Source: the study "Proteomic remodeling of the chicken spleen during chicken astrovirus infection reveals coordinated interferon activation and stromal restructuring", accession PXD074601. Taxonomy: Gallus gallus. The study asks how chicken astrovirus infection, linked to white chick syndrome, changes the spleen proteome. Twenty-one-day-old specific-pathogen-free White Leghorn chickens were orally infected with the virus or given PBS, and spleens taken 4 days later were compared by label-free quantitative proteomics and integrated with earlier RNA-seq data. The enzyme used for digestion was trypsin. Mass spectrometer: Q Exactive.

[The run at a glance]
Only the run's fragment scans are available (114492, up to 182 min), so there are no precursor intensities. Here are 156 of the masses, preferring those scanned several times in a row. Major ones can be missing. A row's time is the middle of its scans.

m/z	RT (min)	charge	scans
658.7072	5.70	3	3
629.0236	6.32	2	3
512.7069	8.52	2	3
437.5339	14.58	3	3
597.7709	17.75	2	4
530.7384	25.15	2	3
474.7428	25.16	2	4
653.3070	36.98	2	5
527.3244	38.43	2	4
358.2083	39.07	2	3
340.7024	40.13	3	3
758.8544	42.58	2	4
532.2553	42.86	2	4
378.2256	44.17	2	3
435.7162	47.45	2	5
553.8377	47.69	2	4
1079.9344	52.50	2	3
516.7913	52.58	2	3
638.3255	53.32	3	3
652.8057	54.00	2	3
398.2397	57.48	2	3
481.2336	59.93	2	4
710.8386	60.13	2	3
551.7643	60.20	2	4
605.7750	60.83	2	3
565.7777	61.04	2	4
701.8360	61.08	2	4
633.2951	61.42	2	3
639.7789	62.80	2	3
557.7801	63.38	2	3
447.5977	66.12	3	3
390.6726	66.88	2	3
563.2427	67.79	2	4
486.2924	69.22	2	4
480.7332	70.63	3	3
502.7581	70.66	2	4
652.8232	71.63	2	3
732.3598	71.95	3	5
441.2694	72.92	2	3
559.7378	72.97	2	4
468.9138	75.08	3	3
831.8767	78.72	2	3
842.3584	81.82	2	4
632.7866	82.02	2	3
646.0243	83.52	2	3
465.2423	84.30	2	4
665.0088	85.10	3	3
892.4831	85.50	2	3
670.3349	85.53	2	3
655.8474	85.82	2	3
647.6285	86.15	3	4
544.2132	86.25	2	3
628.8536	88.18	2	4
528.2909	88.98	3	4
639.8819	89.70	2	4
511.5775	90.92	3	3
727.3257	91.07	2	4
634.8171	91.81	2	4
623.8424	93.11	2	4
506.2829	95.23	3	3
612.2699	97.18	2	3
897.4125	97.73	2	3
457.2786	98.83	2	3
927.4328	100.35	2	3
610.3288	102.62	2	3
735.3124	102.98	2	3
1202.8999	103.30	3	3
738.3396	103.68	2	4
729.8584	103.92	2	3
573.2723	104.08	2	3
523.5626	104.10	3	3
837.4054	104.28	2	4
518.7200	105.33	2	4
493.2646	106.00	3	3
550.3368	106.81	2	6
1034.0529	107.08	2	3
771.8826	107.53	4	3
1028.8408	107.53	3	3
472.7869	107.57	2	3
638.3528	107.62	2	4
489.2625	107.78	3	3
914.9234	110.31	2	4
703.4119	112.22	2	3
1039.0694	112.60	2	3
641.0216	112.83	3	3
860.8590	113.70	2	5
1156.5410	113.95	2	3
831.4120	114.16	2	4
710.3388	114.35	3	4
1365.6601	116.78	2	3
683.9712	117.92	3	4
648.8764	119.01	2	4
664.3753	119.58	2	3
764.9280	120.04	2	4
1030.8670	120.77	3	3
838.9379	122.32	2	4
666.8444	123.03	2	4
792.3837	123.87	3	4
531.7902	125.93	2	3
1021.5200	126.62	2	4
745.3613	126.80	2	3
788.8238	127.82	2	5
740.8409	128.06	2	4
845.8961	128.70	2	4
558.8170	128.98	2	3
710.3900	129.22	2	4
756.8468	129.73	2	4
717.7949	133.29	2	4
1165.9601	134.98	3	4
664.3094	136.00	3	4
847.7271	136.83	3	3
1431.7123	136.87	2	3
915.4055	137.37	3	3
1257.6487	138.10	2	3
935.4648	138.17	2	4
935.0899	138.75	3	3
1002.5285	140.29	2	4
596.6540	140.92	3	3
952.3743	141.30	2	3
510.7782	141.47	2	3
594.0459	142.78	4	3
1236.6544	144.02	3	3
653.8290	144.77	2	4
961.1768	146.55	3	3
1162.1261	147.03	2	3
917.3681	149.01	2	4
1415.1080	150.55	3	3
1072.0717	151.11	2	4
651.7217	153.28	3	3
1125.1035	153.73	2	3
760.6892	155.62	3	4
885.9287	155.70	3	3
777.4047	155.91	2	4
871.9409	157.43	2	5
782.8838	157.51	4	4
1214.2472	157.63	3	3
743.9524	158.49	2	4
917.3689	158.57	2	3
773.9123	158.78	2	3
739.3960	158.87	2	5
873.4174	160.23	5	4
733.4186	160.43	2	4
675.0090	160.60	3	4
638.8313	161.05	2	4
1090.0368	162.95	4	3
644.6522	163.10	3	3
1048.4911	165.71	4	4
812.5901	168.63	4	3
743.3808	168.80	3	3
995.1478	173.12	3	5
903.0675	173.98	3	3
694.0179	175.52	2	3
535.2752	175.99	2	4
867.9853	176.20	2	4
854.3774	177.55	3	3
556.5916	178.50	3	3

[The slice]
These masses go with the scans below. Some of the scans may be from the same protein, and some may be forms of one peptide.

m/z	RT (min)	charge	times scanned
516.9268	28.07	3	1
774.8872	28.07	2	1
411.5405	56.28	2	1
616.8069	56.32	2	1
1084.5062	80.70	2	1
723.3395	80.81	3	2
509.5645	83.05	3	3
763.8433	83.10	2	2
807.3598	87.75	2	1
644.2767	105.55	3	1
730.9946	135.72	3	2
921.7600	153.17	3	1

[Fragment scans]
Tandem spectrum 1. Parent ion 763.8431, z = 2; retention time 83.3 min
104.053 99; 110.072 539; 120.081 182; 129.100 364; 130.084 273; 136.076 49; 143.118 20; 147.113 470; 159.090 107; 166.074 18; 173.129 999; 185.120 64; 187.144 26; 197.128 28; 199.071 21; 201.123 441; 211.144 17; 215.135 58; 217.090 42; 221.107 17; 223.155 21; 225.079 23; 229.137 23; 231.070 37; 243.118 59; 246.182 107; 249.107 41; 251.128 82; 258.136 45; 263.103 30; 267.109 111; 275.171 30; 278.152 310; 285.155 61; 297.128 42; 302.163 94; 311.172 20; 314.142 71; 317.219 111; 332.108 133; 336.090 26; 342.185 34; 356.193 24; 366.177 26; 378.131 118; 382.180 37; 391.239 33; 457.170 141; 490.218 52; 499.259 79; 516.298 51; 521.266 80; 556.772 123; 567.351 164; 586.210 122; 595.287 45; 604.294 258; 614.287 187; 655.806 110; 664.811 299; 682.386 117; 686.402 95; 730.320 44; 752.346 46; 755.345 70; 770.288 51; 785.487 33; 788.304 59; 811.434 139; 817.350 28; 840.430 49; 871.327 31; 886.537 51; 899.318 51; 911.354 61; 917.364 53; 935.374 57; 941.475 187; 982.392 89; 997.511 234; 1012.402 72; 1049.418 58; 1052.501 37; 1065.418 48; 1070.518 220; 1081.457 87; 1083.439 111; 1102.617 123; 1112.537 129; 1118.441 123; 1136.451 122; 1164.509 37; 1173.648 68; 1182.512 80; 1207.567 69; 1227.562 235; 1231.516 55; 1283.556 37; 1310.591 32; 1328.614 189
Ion assignments: 104.053 (imm(M)); 110.072 (imm(H)); 120.081 (imm(F)); 130.084 (y1-NH3); 147.113 (y1); 278.152 (y2); 391.239 (y3); 457.170 (b4); 586.210 (b5); 595.287 (y10-H2O^2); 604.294 (y10^2); 770.288 (b7-H2O); 788.304 (b7); 840.430 (y7); 917.364 (b8-H2O); 935.374 (b8); 941.475 (y8); 1049.418 (b9); 1052.501 (y9-H2O); 1070.518 (y9); 1118.441 (b10-H2O); 1136.451 (b10); 1207.567 (y10); 1231.516 (b11-H2O)
Sequence: C[Methylthio]GIHETTFNSIMK - 99%
Source protein: Actin, cytoplasmic 1 (ACTB, P60706) (or a close relative)

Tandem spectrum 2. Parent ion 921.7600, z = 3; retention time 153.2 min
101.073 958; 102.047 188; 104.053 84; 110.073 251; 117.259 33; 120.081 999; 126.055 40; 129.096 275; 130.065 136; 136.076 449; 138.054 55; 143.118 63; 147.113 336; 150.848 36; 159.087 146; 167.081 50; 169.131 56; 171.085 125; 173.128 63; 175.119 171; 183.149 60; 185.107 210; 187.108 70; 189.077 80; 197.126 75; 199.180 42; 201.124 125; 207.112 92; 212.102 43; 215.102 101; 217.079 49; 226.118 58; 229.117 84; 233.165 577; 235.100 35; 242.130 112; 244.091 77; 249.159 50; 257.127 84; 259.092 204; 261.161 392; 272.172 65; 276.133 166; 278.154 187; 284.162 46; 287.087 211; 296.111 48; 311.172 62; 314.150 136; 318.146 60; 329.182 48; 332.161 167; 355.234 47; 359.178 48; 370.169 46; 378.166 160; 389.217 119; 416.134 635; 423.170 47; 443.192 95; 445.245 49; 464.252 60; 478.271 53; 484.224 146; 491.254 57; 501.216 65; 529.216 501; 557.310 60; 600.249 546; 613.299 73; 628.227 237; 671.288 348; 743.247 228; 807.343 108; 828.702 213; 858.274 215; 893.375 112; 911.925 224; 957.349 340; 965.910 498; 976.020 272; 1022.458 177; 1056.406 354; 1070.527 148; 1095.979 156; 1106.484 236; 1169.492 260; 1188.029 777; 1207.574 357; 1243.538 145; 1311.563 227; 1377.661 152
Ion assignments: 104.053 (imm(M)); 110.073 (imm(H)); 120.081 (imm(F)); 147.113 (y1); 233.165 (a2); 261.161 (b2); 278.154 (y2); 314.150 (int. PSF-H2O); 332.161 (int. PSF); 389.217 (b3); 445.245 (int. PSFL); 478.271 (y4); 965.910 (y17^2); 1022.458 (y18^2); 1070.527 (y9); 1095.979 (y19^2); 1188.029 (y21^2); 1207.574 (y10); 1243.538 (y22-NH3^2); 1377.661 (y12)
Sequence: LFQPSFLGMESC[Methylthio]GIHETTFNSIMK - 45%; or IFQPSFLGMESC[Methylthio]GIHETTFNSIMK - 45%
These differ only by I and L, which have the same mass.
Source protein: Actin, cytoplasmic 1 (ACTB, P60706) (or a close relative)

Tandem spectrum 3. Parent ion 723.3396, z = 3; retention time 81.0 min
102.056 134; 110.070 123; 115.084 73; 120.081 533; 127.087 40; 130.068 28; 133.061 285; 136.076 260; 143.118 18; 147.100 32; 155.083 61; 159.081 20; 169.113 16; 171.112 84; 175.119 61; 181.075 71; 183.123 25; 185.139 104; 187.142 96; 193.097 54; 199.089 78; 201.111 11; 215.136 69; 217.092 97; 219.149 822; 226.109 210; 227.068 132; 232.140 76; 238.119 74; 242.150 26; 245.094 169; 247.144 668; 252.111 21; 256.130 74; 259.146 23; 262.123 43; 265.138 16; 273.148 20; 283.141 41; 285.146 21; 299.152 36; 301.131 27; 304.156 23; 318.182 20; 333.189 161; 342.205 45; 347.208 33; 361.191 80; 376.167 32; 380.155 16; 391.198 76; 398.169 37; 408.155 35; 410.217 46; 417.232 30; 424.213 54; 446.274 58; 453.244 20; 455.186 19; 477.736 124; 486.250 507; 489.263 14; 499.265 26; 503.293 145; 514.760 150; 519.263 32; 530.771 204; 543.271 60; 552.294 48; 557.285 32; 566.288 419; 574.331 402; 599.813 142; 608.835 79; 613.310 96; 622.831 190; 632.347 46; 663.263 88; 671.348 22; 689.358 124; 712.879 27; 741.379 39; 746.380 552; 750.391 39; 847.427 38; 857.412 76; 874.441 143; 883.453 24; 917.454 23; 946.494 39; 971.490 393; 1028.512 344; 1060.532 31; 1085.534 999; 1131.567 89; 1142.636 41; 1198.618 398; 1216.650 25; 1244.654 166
Ion assignments: 102.056 (imm(E)); 110.070 (imm(H)); 120.081 (imm(F)); 133.061 (y1); 136.076 (imm(Y)); 187.142 (a2); 215.136 (b2); 238.119 (int. PTG-H2O); 256.130 (int. PTG); 424.213 (b7^2); 499.265 (b4); 530.771 (b9^2); 557.285 (b10-H2O^2); 566.288 (b10^2); 613.310 (b5); 622.831 (b11^2); 663.263 (int. PTGYED); 671.348 (b12^2); 712.879 (b13-H2O^2); 741.379 (b14-H2O^2); 750.391 (b14^2); 847.427 (b7); 946.494 (b8); 1060.532 (b9); 1131.567 (b10); 1216.650 (a11); 1244.654 (b11)
Sequence: TLFHNPHVNALPTGYEDEN - 99%
Source protein: Cytochrome c oxidase subunit (COX6A1, A0A8V0ZC01)

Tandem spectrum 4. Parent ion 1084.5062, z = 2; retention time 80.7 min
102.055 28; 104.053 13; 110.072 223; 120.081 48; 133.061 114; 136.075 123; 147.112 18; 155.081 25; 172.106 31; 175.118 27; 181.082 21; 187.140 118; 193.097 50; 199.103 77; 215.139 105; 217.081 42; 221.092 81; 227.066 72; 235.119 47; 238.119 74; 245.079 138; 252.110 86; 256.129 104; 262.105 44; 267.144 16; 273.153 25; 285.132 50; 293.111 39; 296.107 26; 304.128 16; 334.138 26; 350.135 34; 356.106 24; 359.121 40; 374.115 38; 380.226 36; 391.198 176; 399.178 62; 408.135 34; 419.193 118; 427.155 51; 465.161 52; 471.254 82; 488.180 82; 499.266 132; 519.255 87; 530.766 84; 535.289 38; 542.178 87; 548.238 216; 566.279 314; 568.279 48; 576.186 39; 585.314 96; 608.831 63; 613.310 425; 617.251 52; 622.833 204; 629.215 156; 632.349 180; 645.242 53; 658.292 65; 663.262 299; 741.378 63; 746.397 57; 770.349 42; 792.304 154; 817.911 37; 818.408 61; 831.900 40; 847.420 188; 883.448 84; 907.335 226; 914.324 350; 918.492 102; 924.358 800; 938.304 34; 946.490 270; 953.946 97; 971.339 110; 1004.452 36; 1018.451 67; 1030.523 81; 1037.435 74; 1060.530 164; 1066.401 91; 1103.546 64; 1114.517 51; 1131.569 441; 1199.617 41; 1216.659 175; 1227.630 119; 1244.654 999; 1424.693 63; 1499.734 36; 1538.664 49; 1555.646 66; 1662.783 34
The same neutral mass as scan 3, at another charge and at about the same time. Shared peaks include scan 3's b7, b8, b9, b9^2, b10, b11, b11^2 and y1.
Ion assignments: 102.055 (imm(E)); 110.072 (imm(H)); 120.081 (imm(F)); 133.061 (y1); 136.075 (imm(Y)); 193.097 (int. GY-CO); 215.139 (b2); 221.092 (int. GY); 235.119 (int. PH); 238.119 (int. PTG-H2O); 245.079 (y2-NH3); 252.110 (int. HN); 256.129 (int. PTG); 262.105 (y2); 285.132 (int. FH); 293.111 (int. YE); 350.135 (int. GYE); 359.121 (y3-H2O); 399.178 (int. FHN); 419.193 (int. PTGY); 465.161 (int. GYED); 499.266 (b4); 530.766 (b9^2); 548.238 (int. PTGYE); 585.314 (a5); 613.310 (b5); 622.833 (b11^2); 632.349 (int. PHVNAL); 663.262 (int. PTGYED); 741.378 (b14-H2O^2); 847.420 (b7); 907.335 (y8-NH3); 918.492 (a8); 924.358 (y8); 946.490 (b8); 1037.435 (y9); 1060.530 (b9); 1131.569 (b10); 1216.659 (a11); 1227.630 (b11-NH3); 1244.654 (b11); 1538.664 (y14-NH3)
Sequence: TLFHNPHVNALPTGYEDEN - 99%
Source protein: Cytochrome c oxidase subunit (COX6A1, A0A8V0ZC01)

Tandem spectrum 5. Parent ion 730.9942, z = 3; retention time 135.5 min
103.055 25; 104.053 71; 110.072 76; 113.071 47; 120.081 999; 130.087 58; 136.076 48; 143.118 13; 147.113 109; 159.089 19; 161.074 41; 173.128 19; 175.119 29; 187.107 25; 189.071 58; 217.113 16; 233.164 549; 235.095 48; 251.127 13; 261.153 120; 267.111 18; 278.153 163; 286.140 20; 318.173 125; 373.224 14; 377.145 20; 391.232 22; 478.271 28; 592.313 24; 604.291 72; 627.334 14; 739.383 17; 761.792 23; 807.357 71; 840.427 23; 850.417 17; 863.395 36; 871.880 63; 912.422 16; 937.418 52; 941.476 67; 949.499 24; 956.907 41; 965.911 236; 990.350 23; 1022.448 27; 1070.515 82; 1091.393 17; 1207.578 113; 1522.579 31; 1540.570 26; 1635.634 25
Against scan 1, this peptide measures about 664.29 Da heavier. Recurring here: scan 1's y1, y2, y3, y7, y8, y9, y10 and y10^2.
Ion assignments: 104.053 (imm(M)); 110.072 (imm(H)); 120.081 (imm(F)); 130.087 (y1-NH3); 147.113 (y1); 161.074 (int. GM-CO); 189.071 (int. GM); 233.164 (a2); 278.153 (y2); 373.224 (y3-H2O); 391.232 (y3); 478.271 (y4); 592.313 (y5); 604.291 (y10^2); 739.383 (y6); 807.357 (y14^2); 840.427 (y7); 871.880 (y15^2); 941.476 (y8); 956.907 (y17-H2O^2); 965.911 (y17^2); 1022.448 (y18^2); 1070.515 (y9); 1207.578 (y10)
Sequence: FLGMESC[Methylthio]GIHETTFNSIMK - 99%
Source protein: Actin, cytoplasmic 1 (ACTB, P60706) (or a close relative)

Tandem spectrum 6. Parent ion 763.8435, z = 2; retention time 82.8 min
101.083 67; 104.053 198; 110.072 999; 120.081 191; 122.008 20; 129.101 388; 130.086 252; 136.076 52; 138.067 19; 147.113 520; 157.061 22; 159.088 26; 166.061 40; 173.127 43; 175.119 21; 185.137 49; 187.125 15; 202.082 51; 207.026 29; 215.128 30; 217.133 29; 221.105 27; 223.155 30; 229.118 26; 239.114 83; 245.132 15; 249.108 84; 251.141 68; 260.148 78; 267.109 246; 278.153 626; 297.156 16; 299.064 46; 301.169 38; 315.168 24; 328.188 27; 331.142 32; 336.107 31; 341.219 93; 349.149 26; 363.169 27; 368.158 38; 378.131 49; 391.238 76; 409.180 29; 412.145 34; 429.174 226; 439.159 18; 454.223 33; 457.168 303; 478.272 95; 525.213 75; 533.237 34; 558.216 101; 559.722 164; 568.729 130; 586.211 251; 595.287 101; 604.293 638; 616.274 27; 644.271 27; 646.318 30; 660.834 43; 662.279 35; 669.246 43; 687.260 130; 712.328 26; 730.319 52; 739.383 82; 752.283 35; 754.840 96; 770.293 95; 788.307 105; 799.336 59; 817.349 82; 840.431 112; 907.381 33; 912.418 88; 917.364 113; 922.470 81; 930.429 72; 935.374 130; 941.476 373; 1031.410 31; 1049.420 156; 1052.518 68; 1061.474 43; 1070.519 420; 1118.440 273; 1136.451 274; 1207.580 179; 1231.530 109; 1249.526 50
The same precursor as scan 1. Shared peaks include scan 1's y1, y2, y3, y7, y8, y9, y10 and y10^2.
Ion assignments: 104.053 (imm(M)); 110.072 (imm(H)); 120.081 (imm(F)); 122.008 (a1); 129.101 (y1-H2O); 130.086 (y1-NH3); 147.113 (y1); 202.082 (int. NS); 207.026 (b2); 239.114 (int. HE-CO); 245.132 (int. IM); 267.109 (int. HE); 278.153 (y2); 297.156 (int. NSI-H2O); 315.168 (int. NSI); 331.142 (int. FNS-H2O); 349.149 (int. FNS); 363.169 (int. TFN); 368.158 (int. HET); 391.238 (y3); 429.174 (a4); 439.159 (b4-H2O); 457.168 (b4); 478.272 (y4); 525.213 (b9^2); 558.216 (a5); 559.722 (b10-H2O^2); 568.729 (b10^2); 586.211 (b5); 595.287 (y10-H2O^2); 604.293 (y10^2); 660.834 (y11^2); 669.246 (b6-H2O); 687.260 (b6); 739.383 (y6); 754.840 (prec-H2O^2); 770.293 (b7-H2O); 788.307 (b7); 840.431 (y7); 907.381 (a8); 917.364 (b8-H2O); 935.374 (b8); 941.476 (y8); 1031.410 (b9-H2O); 1049.420 (b9); 1052.518 (y9-H2O); 1070.519 (y9); 1118.440 (b10-H2O); 1136.451 (b10); 1207.580 (y10); 1231.530 (b11-H2O); 1249.526 (b11)
Sequence: C[Methylthio]GIHETTFNSIMK - 99%
Source protein: Actin, cytoplasmic 1 (ACTB, P60706) (or a close relative)

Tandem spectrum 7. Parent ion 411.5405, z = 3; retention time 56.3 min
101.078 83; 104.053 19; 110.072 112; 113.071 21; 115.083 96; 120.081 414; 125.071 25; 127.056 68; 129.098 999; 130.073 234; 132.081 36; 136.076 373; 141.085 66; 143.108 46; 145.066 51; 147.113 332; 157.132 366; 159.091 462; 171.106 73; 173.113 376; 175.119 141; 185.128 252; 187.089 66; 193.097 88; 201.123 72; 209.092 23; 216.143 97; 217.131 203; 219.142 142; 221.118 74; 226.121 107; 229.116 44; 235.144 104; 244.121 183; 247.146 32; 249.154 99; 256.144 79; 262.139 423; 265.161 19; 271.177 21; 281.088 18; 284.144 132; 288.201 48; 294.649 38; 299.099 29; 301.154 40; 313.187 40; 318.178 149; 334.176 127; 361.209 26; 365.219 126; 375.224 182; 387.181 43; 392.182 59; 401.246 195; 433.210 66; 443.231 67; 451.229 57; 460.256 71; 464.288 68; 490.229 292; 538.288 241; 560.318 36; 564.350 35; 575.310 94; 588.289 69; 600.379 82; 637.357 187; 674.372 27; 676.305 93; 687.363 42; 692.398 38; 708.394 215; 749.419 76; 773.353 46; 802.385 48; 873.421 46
Ion assignments: 120.081 (imm(F)); 147.113 (y1); 159.091 (imm(W)); 301.154 (y3-NH3); 313.187 (b3); 318.178 (y3); 387.181 (y7^2); 433.210 (y4); 443.231 (b4-NH3); 460.256 (b4); 490.229 (y5); 676.305 (y6); 773.353 (y7)
Sequence: SKPFPWGDGNK - 99%
Source protein: Cytochrome c oxidase subunit (COX6A1, A0A8V0ZC01)
Likely also present: LAVYIDK, 2+, precursor 411.24. Ions: 185.128 (b2); 262.139 (y2); 375.224 (y3); 538.288 (y4); 637.357 (y5); 708.394 (y6)

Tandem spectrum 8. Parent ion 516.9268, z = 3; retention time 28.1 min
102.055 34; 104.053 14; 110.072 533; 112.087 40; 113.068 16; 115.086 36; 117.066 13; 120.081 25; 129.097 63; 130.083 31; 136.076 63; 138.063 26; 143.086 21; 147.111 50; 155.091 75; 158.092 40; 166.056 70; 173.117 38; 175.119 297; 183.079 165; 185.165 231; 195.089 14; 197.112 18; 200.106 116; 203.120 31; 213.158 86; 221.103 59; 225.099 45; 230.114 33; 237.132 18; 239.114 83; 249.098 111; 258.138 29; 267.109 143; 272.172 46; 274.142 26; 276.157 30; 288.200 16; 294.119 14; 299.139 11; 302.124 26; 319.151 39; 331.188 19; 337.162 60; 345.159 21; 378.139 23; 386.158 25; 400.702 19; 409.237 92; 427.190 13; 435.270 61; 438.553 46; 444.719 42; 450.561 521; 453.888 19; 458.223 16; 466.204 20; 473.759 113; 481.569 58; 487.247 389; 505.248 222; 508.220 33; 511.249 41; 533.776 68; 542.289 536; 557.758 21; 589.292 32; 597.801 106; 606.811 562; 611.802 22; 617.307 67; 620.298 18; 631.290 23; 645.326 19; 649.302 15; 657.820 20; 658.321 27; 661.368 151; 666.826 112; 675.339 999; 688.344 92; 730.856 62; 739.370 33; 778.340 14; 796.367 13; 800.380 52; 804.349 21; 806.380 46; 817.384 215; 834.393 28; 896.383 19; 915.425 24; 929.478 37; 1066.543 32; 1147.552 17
Ion assignments: 102.055 (imm(E)); 110.072 (imm(H)); 112.087 (imm(R-NH3)); 120.081 (imm(F)); 158.092 (y1-NH3); 175.119 (y1); 183.079 (b2-NH3); 200.106 (b2); 239.114 (int. HE-CO); 249.098 (int. HE-H2O); 267.109 (int. HE); 288.200 (y2); 319.151 (b3-H2O); 331.188 (y5^2); 337.162 (b3); 409.237 (y6^2); 435.270 (y3); 450.561 (y10^3); 466.204 (b4); 473.759 (y7^2); 511.249 (prec-NH3^3); 533.776 (y8-NH3^2); 542.289 (y8^2); 557.758 (b9^2); 597.801 (y9-H2O^2); 606.811 (y9^2); 631.290 (b10^2); 661.368 (y5); 666.826 (y10-NH3^2); 675.339 (y10^2); 730.856 (y11-NH3^2); 739.370 (y11^2); 929.478 (y7-NH3); 1066.543 (y8-NH3)
Sequence: AQHEHERPEFIR - 99%
Source protein: Cytochrome c oxidase subunit (COX6A1, A0A8V0ZC01)

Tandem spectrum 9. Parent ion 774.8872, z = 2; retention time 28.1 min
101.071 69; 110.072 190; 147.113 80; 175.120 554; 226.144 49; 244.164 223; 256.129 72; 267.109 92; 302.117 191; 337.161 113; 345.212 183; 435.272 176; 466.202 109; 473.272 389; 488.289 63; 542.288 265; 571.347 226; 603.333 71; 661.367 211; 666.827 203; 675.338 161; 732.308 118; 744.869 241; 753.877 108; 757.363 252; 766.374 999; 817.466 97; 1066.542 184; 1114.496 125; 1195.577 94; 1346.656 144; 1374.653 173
The same neutral mass as scan 8, in a different charge state and at about the same time. The peaks in common include that scan's b3, b4, y1, y3, y5, y8^2 and y10^2.
Ion assignments: 101.071 (imm(Q)); 110.072 (imm(H)); 175.120 (y1); 267.109 (int. HE); 337.161 (b3); 435.272 (y3); 466.202 (b4); 542.288 (y8^2); 661.367 (y5); 666.827 (y10-NH3^2); 675.338 (y10^2); 732.308 (b6); 766.374 (prec-NH3^2); 817.466 (y6); 1066.542 (y8-NH3); 1114.496 (b9); 1195.577 (y9-NH3); 1346.656 (a11); 1374.653 (b11)
Sequence: AQHEHERPEFIR - 99%
Source protein: Cytochrome c oxidase subunit (COX6A1, A0A8V0ZC01)

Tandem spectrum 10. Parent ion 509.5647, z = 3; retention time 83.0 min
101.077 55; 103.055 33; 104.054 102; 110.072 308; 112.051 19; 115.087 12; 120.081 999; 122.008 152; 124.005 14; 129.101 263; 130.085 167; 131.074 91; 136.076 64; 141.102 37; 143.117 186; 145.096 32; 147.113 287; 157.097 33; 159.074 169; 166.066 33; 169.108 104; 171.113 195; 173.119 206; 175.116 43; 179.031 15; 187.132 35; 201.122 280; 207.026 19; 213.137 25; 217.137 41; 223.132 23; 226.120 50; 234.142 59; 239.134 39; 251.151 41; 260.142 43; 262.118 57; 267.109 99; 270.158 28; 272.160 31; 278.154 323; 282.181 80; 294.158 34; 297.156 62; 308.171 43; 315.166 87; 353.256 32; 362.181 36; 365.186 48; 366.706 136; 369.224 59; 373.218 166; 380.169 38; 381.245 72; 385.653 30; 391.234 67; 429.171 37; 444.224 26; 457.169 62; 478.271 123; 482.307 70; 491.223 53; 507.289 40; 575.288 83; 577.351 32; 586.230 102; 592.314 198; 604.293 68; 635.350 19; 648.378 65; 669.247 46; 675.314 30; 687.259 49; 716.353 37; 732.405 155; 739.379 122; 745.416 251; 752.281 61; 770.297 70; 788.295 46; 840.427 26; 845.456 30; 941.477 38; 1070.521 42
The same neutral mass as scan 6, at another charge and at about the same time. Shared peaks include that scan's y2, y3, y4, y6, y7, y8, y9 and y10^2.
Ion assignments: 104.054 (imm(M)); 110.072 (imm(H)); 120.081 (imm(F)); 122.008 (a1); 129.101 (y1-H2O); 130.085 (y1-NH3); 143.117 (int. GI-CO); 147.113 (y1); 171.113 (int. GI); 179.031 (a2); 201.122 (int. SI); 207.026 (b2); 251.151 (int. IH); 260.142 (y2-H2O); 262.118 (int. FN); 267.109 (int. HE); 278.154 (y2); 297.156 (int. NSI-H2O); 308.171 (int. GIH); 315.166 (int. NSI); 385.653 (b7-H2O^2); 391.234 (y3); 429.171 (a4); 457.169 (b4); 478.271 (y4); 575.288 (y5-NH3); 592.314 (y5); 604.293 (y10^2); 669.247 (b6-H2O); 687.259 (b6); 739.379 (y6); 770.297 (b7-H2O); 840.427 (y7); 941.477 (y8); 1070.521 (y9)
Sequence: C[Methylthio]GIHETTFNSIMK - 99%
Source protein: Actin, cytoplasmic 1 (ACTB, P60706) (or a close relative)

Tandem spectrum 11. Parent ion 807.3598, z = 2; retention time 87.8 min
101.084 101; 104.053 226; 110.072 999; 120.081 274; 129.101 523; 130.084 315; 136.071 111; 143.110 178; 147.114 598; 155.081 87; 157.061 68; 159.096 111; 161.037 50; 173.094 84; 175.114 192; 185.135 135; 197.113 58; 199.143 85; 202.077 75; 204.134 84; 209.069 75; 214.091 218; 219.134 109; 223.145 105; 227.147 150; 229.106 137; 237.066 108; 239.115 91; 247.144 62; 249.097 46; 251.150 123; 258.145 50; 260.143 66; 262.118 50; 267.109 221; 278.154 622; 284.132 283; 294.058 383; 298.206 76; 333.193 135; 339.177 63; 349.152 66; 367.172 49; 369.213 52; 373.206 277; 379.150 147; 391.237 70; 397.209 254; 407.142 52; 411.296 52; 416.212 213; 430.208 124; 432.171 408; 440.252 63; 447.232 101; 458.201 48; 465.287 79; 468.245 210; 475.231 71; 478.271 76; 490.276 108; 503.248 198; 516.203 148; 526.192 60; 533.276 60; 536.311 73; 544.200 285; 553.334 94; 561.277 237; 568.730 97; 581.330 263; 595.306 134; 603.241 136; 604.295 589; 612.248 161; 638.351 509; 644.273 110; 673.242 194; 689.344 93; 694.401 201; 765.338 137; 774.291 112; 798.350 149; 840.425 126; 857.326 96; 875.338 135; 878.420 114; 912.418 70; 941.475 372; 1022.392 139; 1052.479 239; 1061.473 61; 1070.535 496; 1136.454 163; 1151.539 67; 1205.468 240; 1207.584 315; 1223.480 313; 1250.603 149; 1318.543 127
Against scan 6, this peptide measures about 87.03 Da heavier. The peaks in common include that scan's y2, y3, y4, y7, y8, y9, y10 and y10^2. Shifted by that mass: scan 6's b2 to 294.058 (b3 here), b4 to 544.200 (b5 here), b5 to 673.242 (b6 here), b6 to 774.291 (b7 here), b7 to 875.338 (b8 here).
Ion assignments: 104.053 (imm(M)); 110.072 (imm(H)); 120.081 (imm(F)); 129.101 (y1-H2O); 130.084 (y1-NH3); 147.114 (y1); 239.115 (int. HE-CO); 249.097 (int. HE-H2O); 251.150 (int. IH); 260.143 (y2-H2O); 262.118 (int. FN); 267.109 (int. HE); 278.154 (y2); 294.058 (b3); 349.152 (int. FNS); 379.150 (a4); 391.237 (y3); 407.142 (b4); 478.271 (y4); 516.203 (a5); 526.192 (b5-H2O); 544.200 (b5); 568.730 (b10^2); 603.241 (b11-H2O^2); 604.295 (y10^2); 612.248 (b11^2); 673.242 (b6); 689.344 (y12^2); 774.291 (b7); 798.350 (prec-H2O^2); 840.425 (y7); 857.326 (b8-H2O); 875.338 (b8); 941.475 (y8); 1022.392 (b9); 1070.535 (y9); 1136.454 (b10); 1205.468 (b11-H2O); 1207.584 (y10); 1223.480 (b11); 1318.543 (b12-H2O)
Sequence: SC[Methylthio]GIHETTFNSIMK - 99%
Source protein: Actin, cytoplasmic 1 (ACTB, P60706) (or a close relative)

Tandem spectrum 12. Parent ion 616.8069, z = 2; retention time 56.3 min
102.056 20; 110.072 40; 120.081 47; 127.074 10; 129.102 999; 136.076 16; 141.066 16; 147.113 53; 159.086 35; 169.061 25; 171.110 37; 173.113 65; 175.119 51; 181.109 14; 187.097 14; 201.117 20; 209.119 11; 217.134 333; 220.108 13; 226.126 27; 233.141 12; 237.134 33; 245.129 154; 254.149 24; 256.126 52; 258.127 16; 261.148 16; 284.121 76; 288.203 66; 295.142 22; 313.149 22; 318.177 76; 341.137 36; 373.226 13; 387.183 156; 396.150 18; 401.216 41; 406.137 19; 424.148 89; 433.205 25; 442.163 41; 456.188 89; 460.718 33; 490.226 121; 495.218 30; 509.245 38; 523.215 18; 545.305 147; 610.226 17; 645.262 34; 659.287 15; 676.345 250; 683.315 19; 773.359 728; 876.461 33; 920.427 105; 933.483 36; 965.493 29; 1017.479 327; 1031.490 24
The same neutral mass as scan 7, at another charge and at about the same time. Recurring here: that scan's y1, y3, y4, y5, y7 and y7^2.
Ion assignments: 120.081 (imm(F)); 129.102 (y1-H2O); 147.113 (y1); 318.177 (y3); 373.226 (int. KPF); 387.183 (y7^2); 433.205 (y4); 456.188 (int. PWGD); 460.718 (y8^2); 490.226 (y5); 509.245 (y9^2); 773.359 (y7); 920.427 (y8); 1017.479 (y9)
Sequence: SKPFPWGDGNK - 99%
Source protein: Cytochrome c oxidase subunit (COX6A1, A0A8V0ZC01)

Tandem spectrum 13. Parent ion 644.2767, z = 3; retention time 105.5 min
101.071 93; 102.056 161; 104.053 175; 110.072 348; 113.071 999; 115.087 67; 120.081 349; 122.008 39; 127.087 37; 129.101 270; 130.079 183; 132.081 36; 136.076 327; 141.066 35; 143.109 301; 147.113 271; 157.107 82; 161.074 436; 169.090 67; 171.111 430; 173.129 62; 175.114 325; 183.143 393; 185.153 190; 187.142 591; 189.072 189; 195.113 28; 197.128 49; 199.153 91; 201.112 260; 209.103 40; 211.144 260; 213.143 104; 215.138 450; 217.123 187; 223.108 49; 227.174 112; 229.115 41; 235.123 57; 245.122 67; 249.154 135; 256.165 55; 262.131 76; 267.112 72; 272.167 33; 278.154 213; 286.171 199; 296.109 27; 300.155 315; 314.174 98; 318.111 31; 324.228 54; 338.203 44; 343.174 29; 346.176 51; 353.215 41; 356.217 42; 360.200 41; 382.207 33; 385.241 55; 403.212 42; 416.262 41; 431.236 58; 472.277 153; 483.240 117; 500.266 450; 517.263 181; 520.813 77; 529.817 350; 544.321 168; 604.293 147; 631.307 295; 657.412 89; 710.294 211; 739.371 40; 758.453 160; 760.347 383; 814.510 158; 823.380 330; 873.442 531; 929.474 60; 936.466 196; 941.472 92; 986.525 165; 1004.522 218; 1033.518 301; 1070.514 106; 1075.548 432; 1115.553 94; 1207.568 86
Relative to scan 5, this peptide measures about 260.15 Da lighter. Shared peaks include that scan's y1, y2, y6, y8, y9, y10 and y10^2.
Ion assignments: 102.056 (imm(E)); 104.053 (imm(M)); 110.072 (imm(H)); 120.081 (imm(F)); 129.101 (y1-H2O); 147.113 (y1); 161.074 (a2); 189.072 (b2); 278.154 (y2); 318.111 (b3); 604.293 (y10^2); 739.371 (y6); 941.472 (y8); 1070.514 (y9); 1207.568 (y10)
Sequence: GMESC[Methylthio]GIHETTFNSIMK - 75%; or another sequence or form - 25%
Source protein: Actin, cytoplasmic 1 (ACTB, P60706) (or a close relative), if the peptide is right

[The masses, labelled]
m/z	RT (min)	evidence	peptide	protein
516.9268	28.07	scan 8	AQHEHERPEFIR	COX6A1
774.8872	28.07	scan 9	AQHEHERPEFIR	COX6A1
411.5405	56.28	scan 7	SKPFPWGDGNK	COX6A1
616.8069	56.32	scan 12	SKPFPWGDGNK	COX6A1
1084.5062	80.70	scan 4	TLFHNPHVNALPTGYEDEN	COX6A1
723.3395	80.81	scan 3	TLFHNPHVNALPTGYEDEN	COX6A1
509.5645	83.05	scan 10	C[Methylthio]GIHETTFNSIMK	ACTB (or a close relative)
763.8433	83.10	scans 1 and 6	C[Methylthio]GIHETTFNSIMK	ACTB (or a close relative)
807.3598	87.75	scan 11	SC[Methylthio]GIHETTFNSIMK	ACTB (or a close relative)
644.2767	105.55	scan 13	GMESC[Methylthio]GIHETTFNSIMK (uncertain)	ACTB (or a close relative), if the peptide is right
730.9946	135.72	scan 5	FLGMESC[Methylthio]GIHETTFNSIMK	ACTB (or a close relative)
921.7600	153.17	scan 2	LFQPSFLGMESC[Methylthio]GIHETTFNSIMK (I or L uncertain)	ACTB (or a close relative)

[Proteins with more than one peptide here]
- Scans 1, 2, 5, 6, 10 and 11: 4 peptides of Actin, cytoplasmic 1 (ACTB, P60706). These scans cover residues 261-284 of its 375 residues. Each could also come from a close relative. Scan 13 may belong here too.
- Scans 3, 4, 7, 8, 9 and 12: 3 peptides of Cytochrome c oxidase subunit (COX6A1, A0A8V0ZC01). These scans cover residues 33-44 and 52-81 of its 81 residues.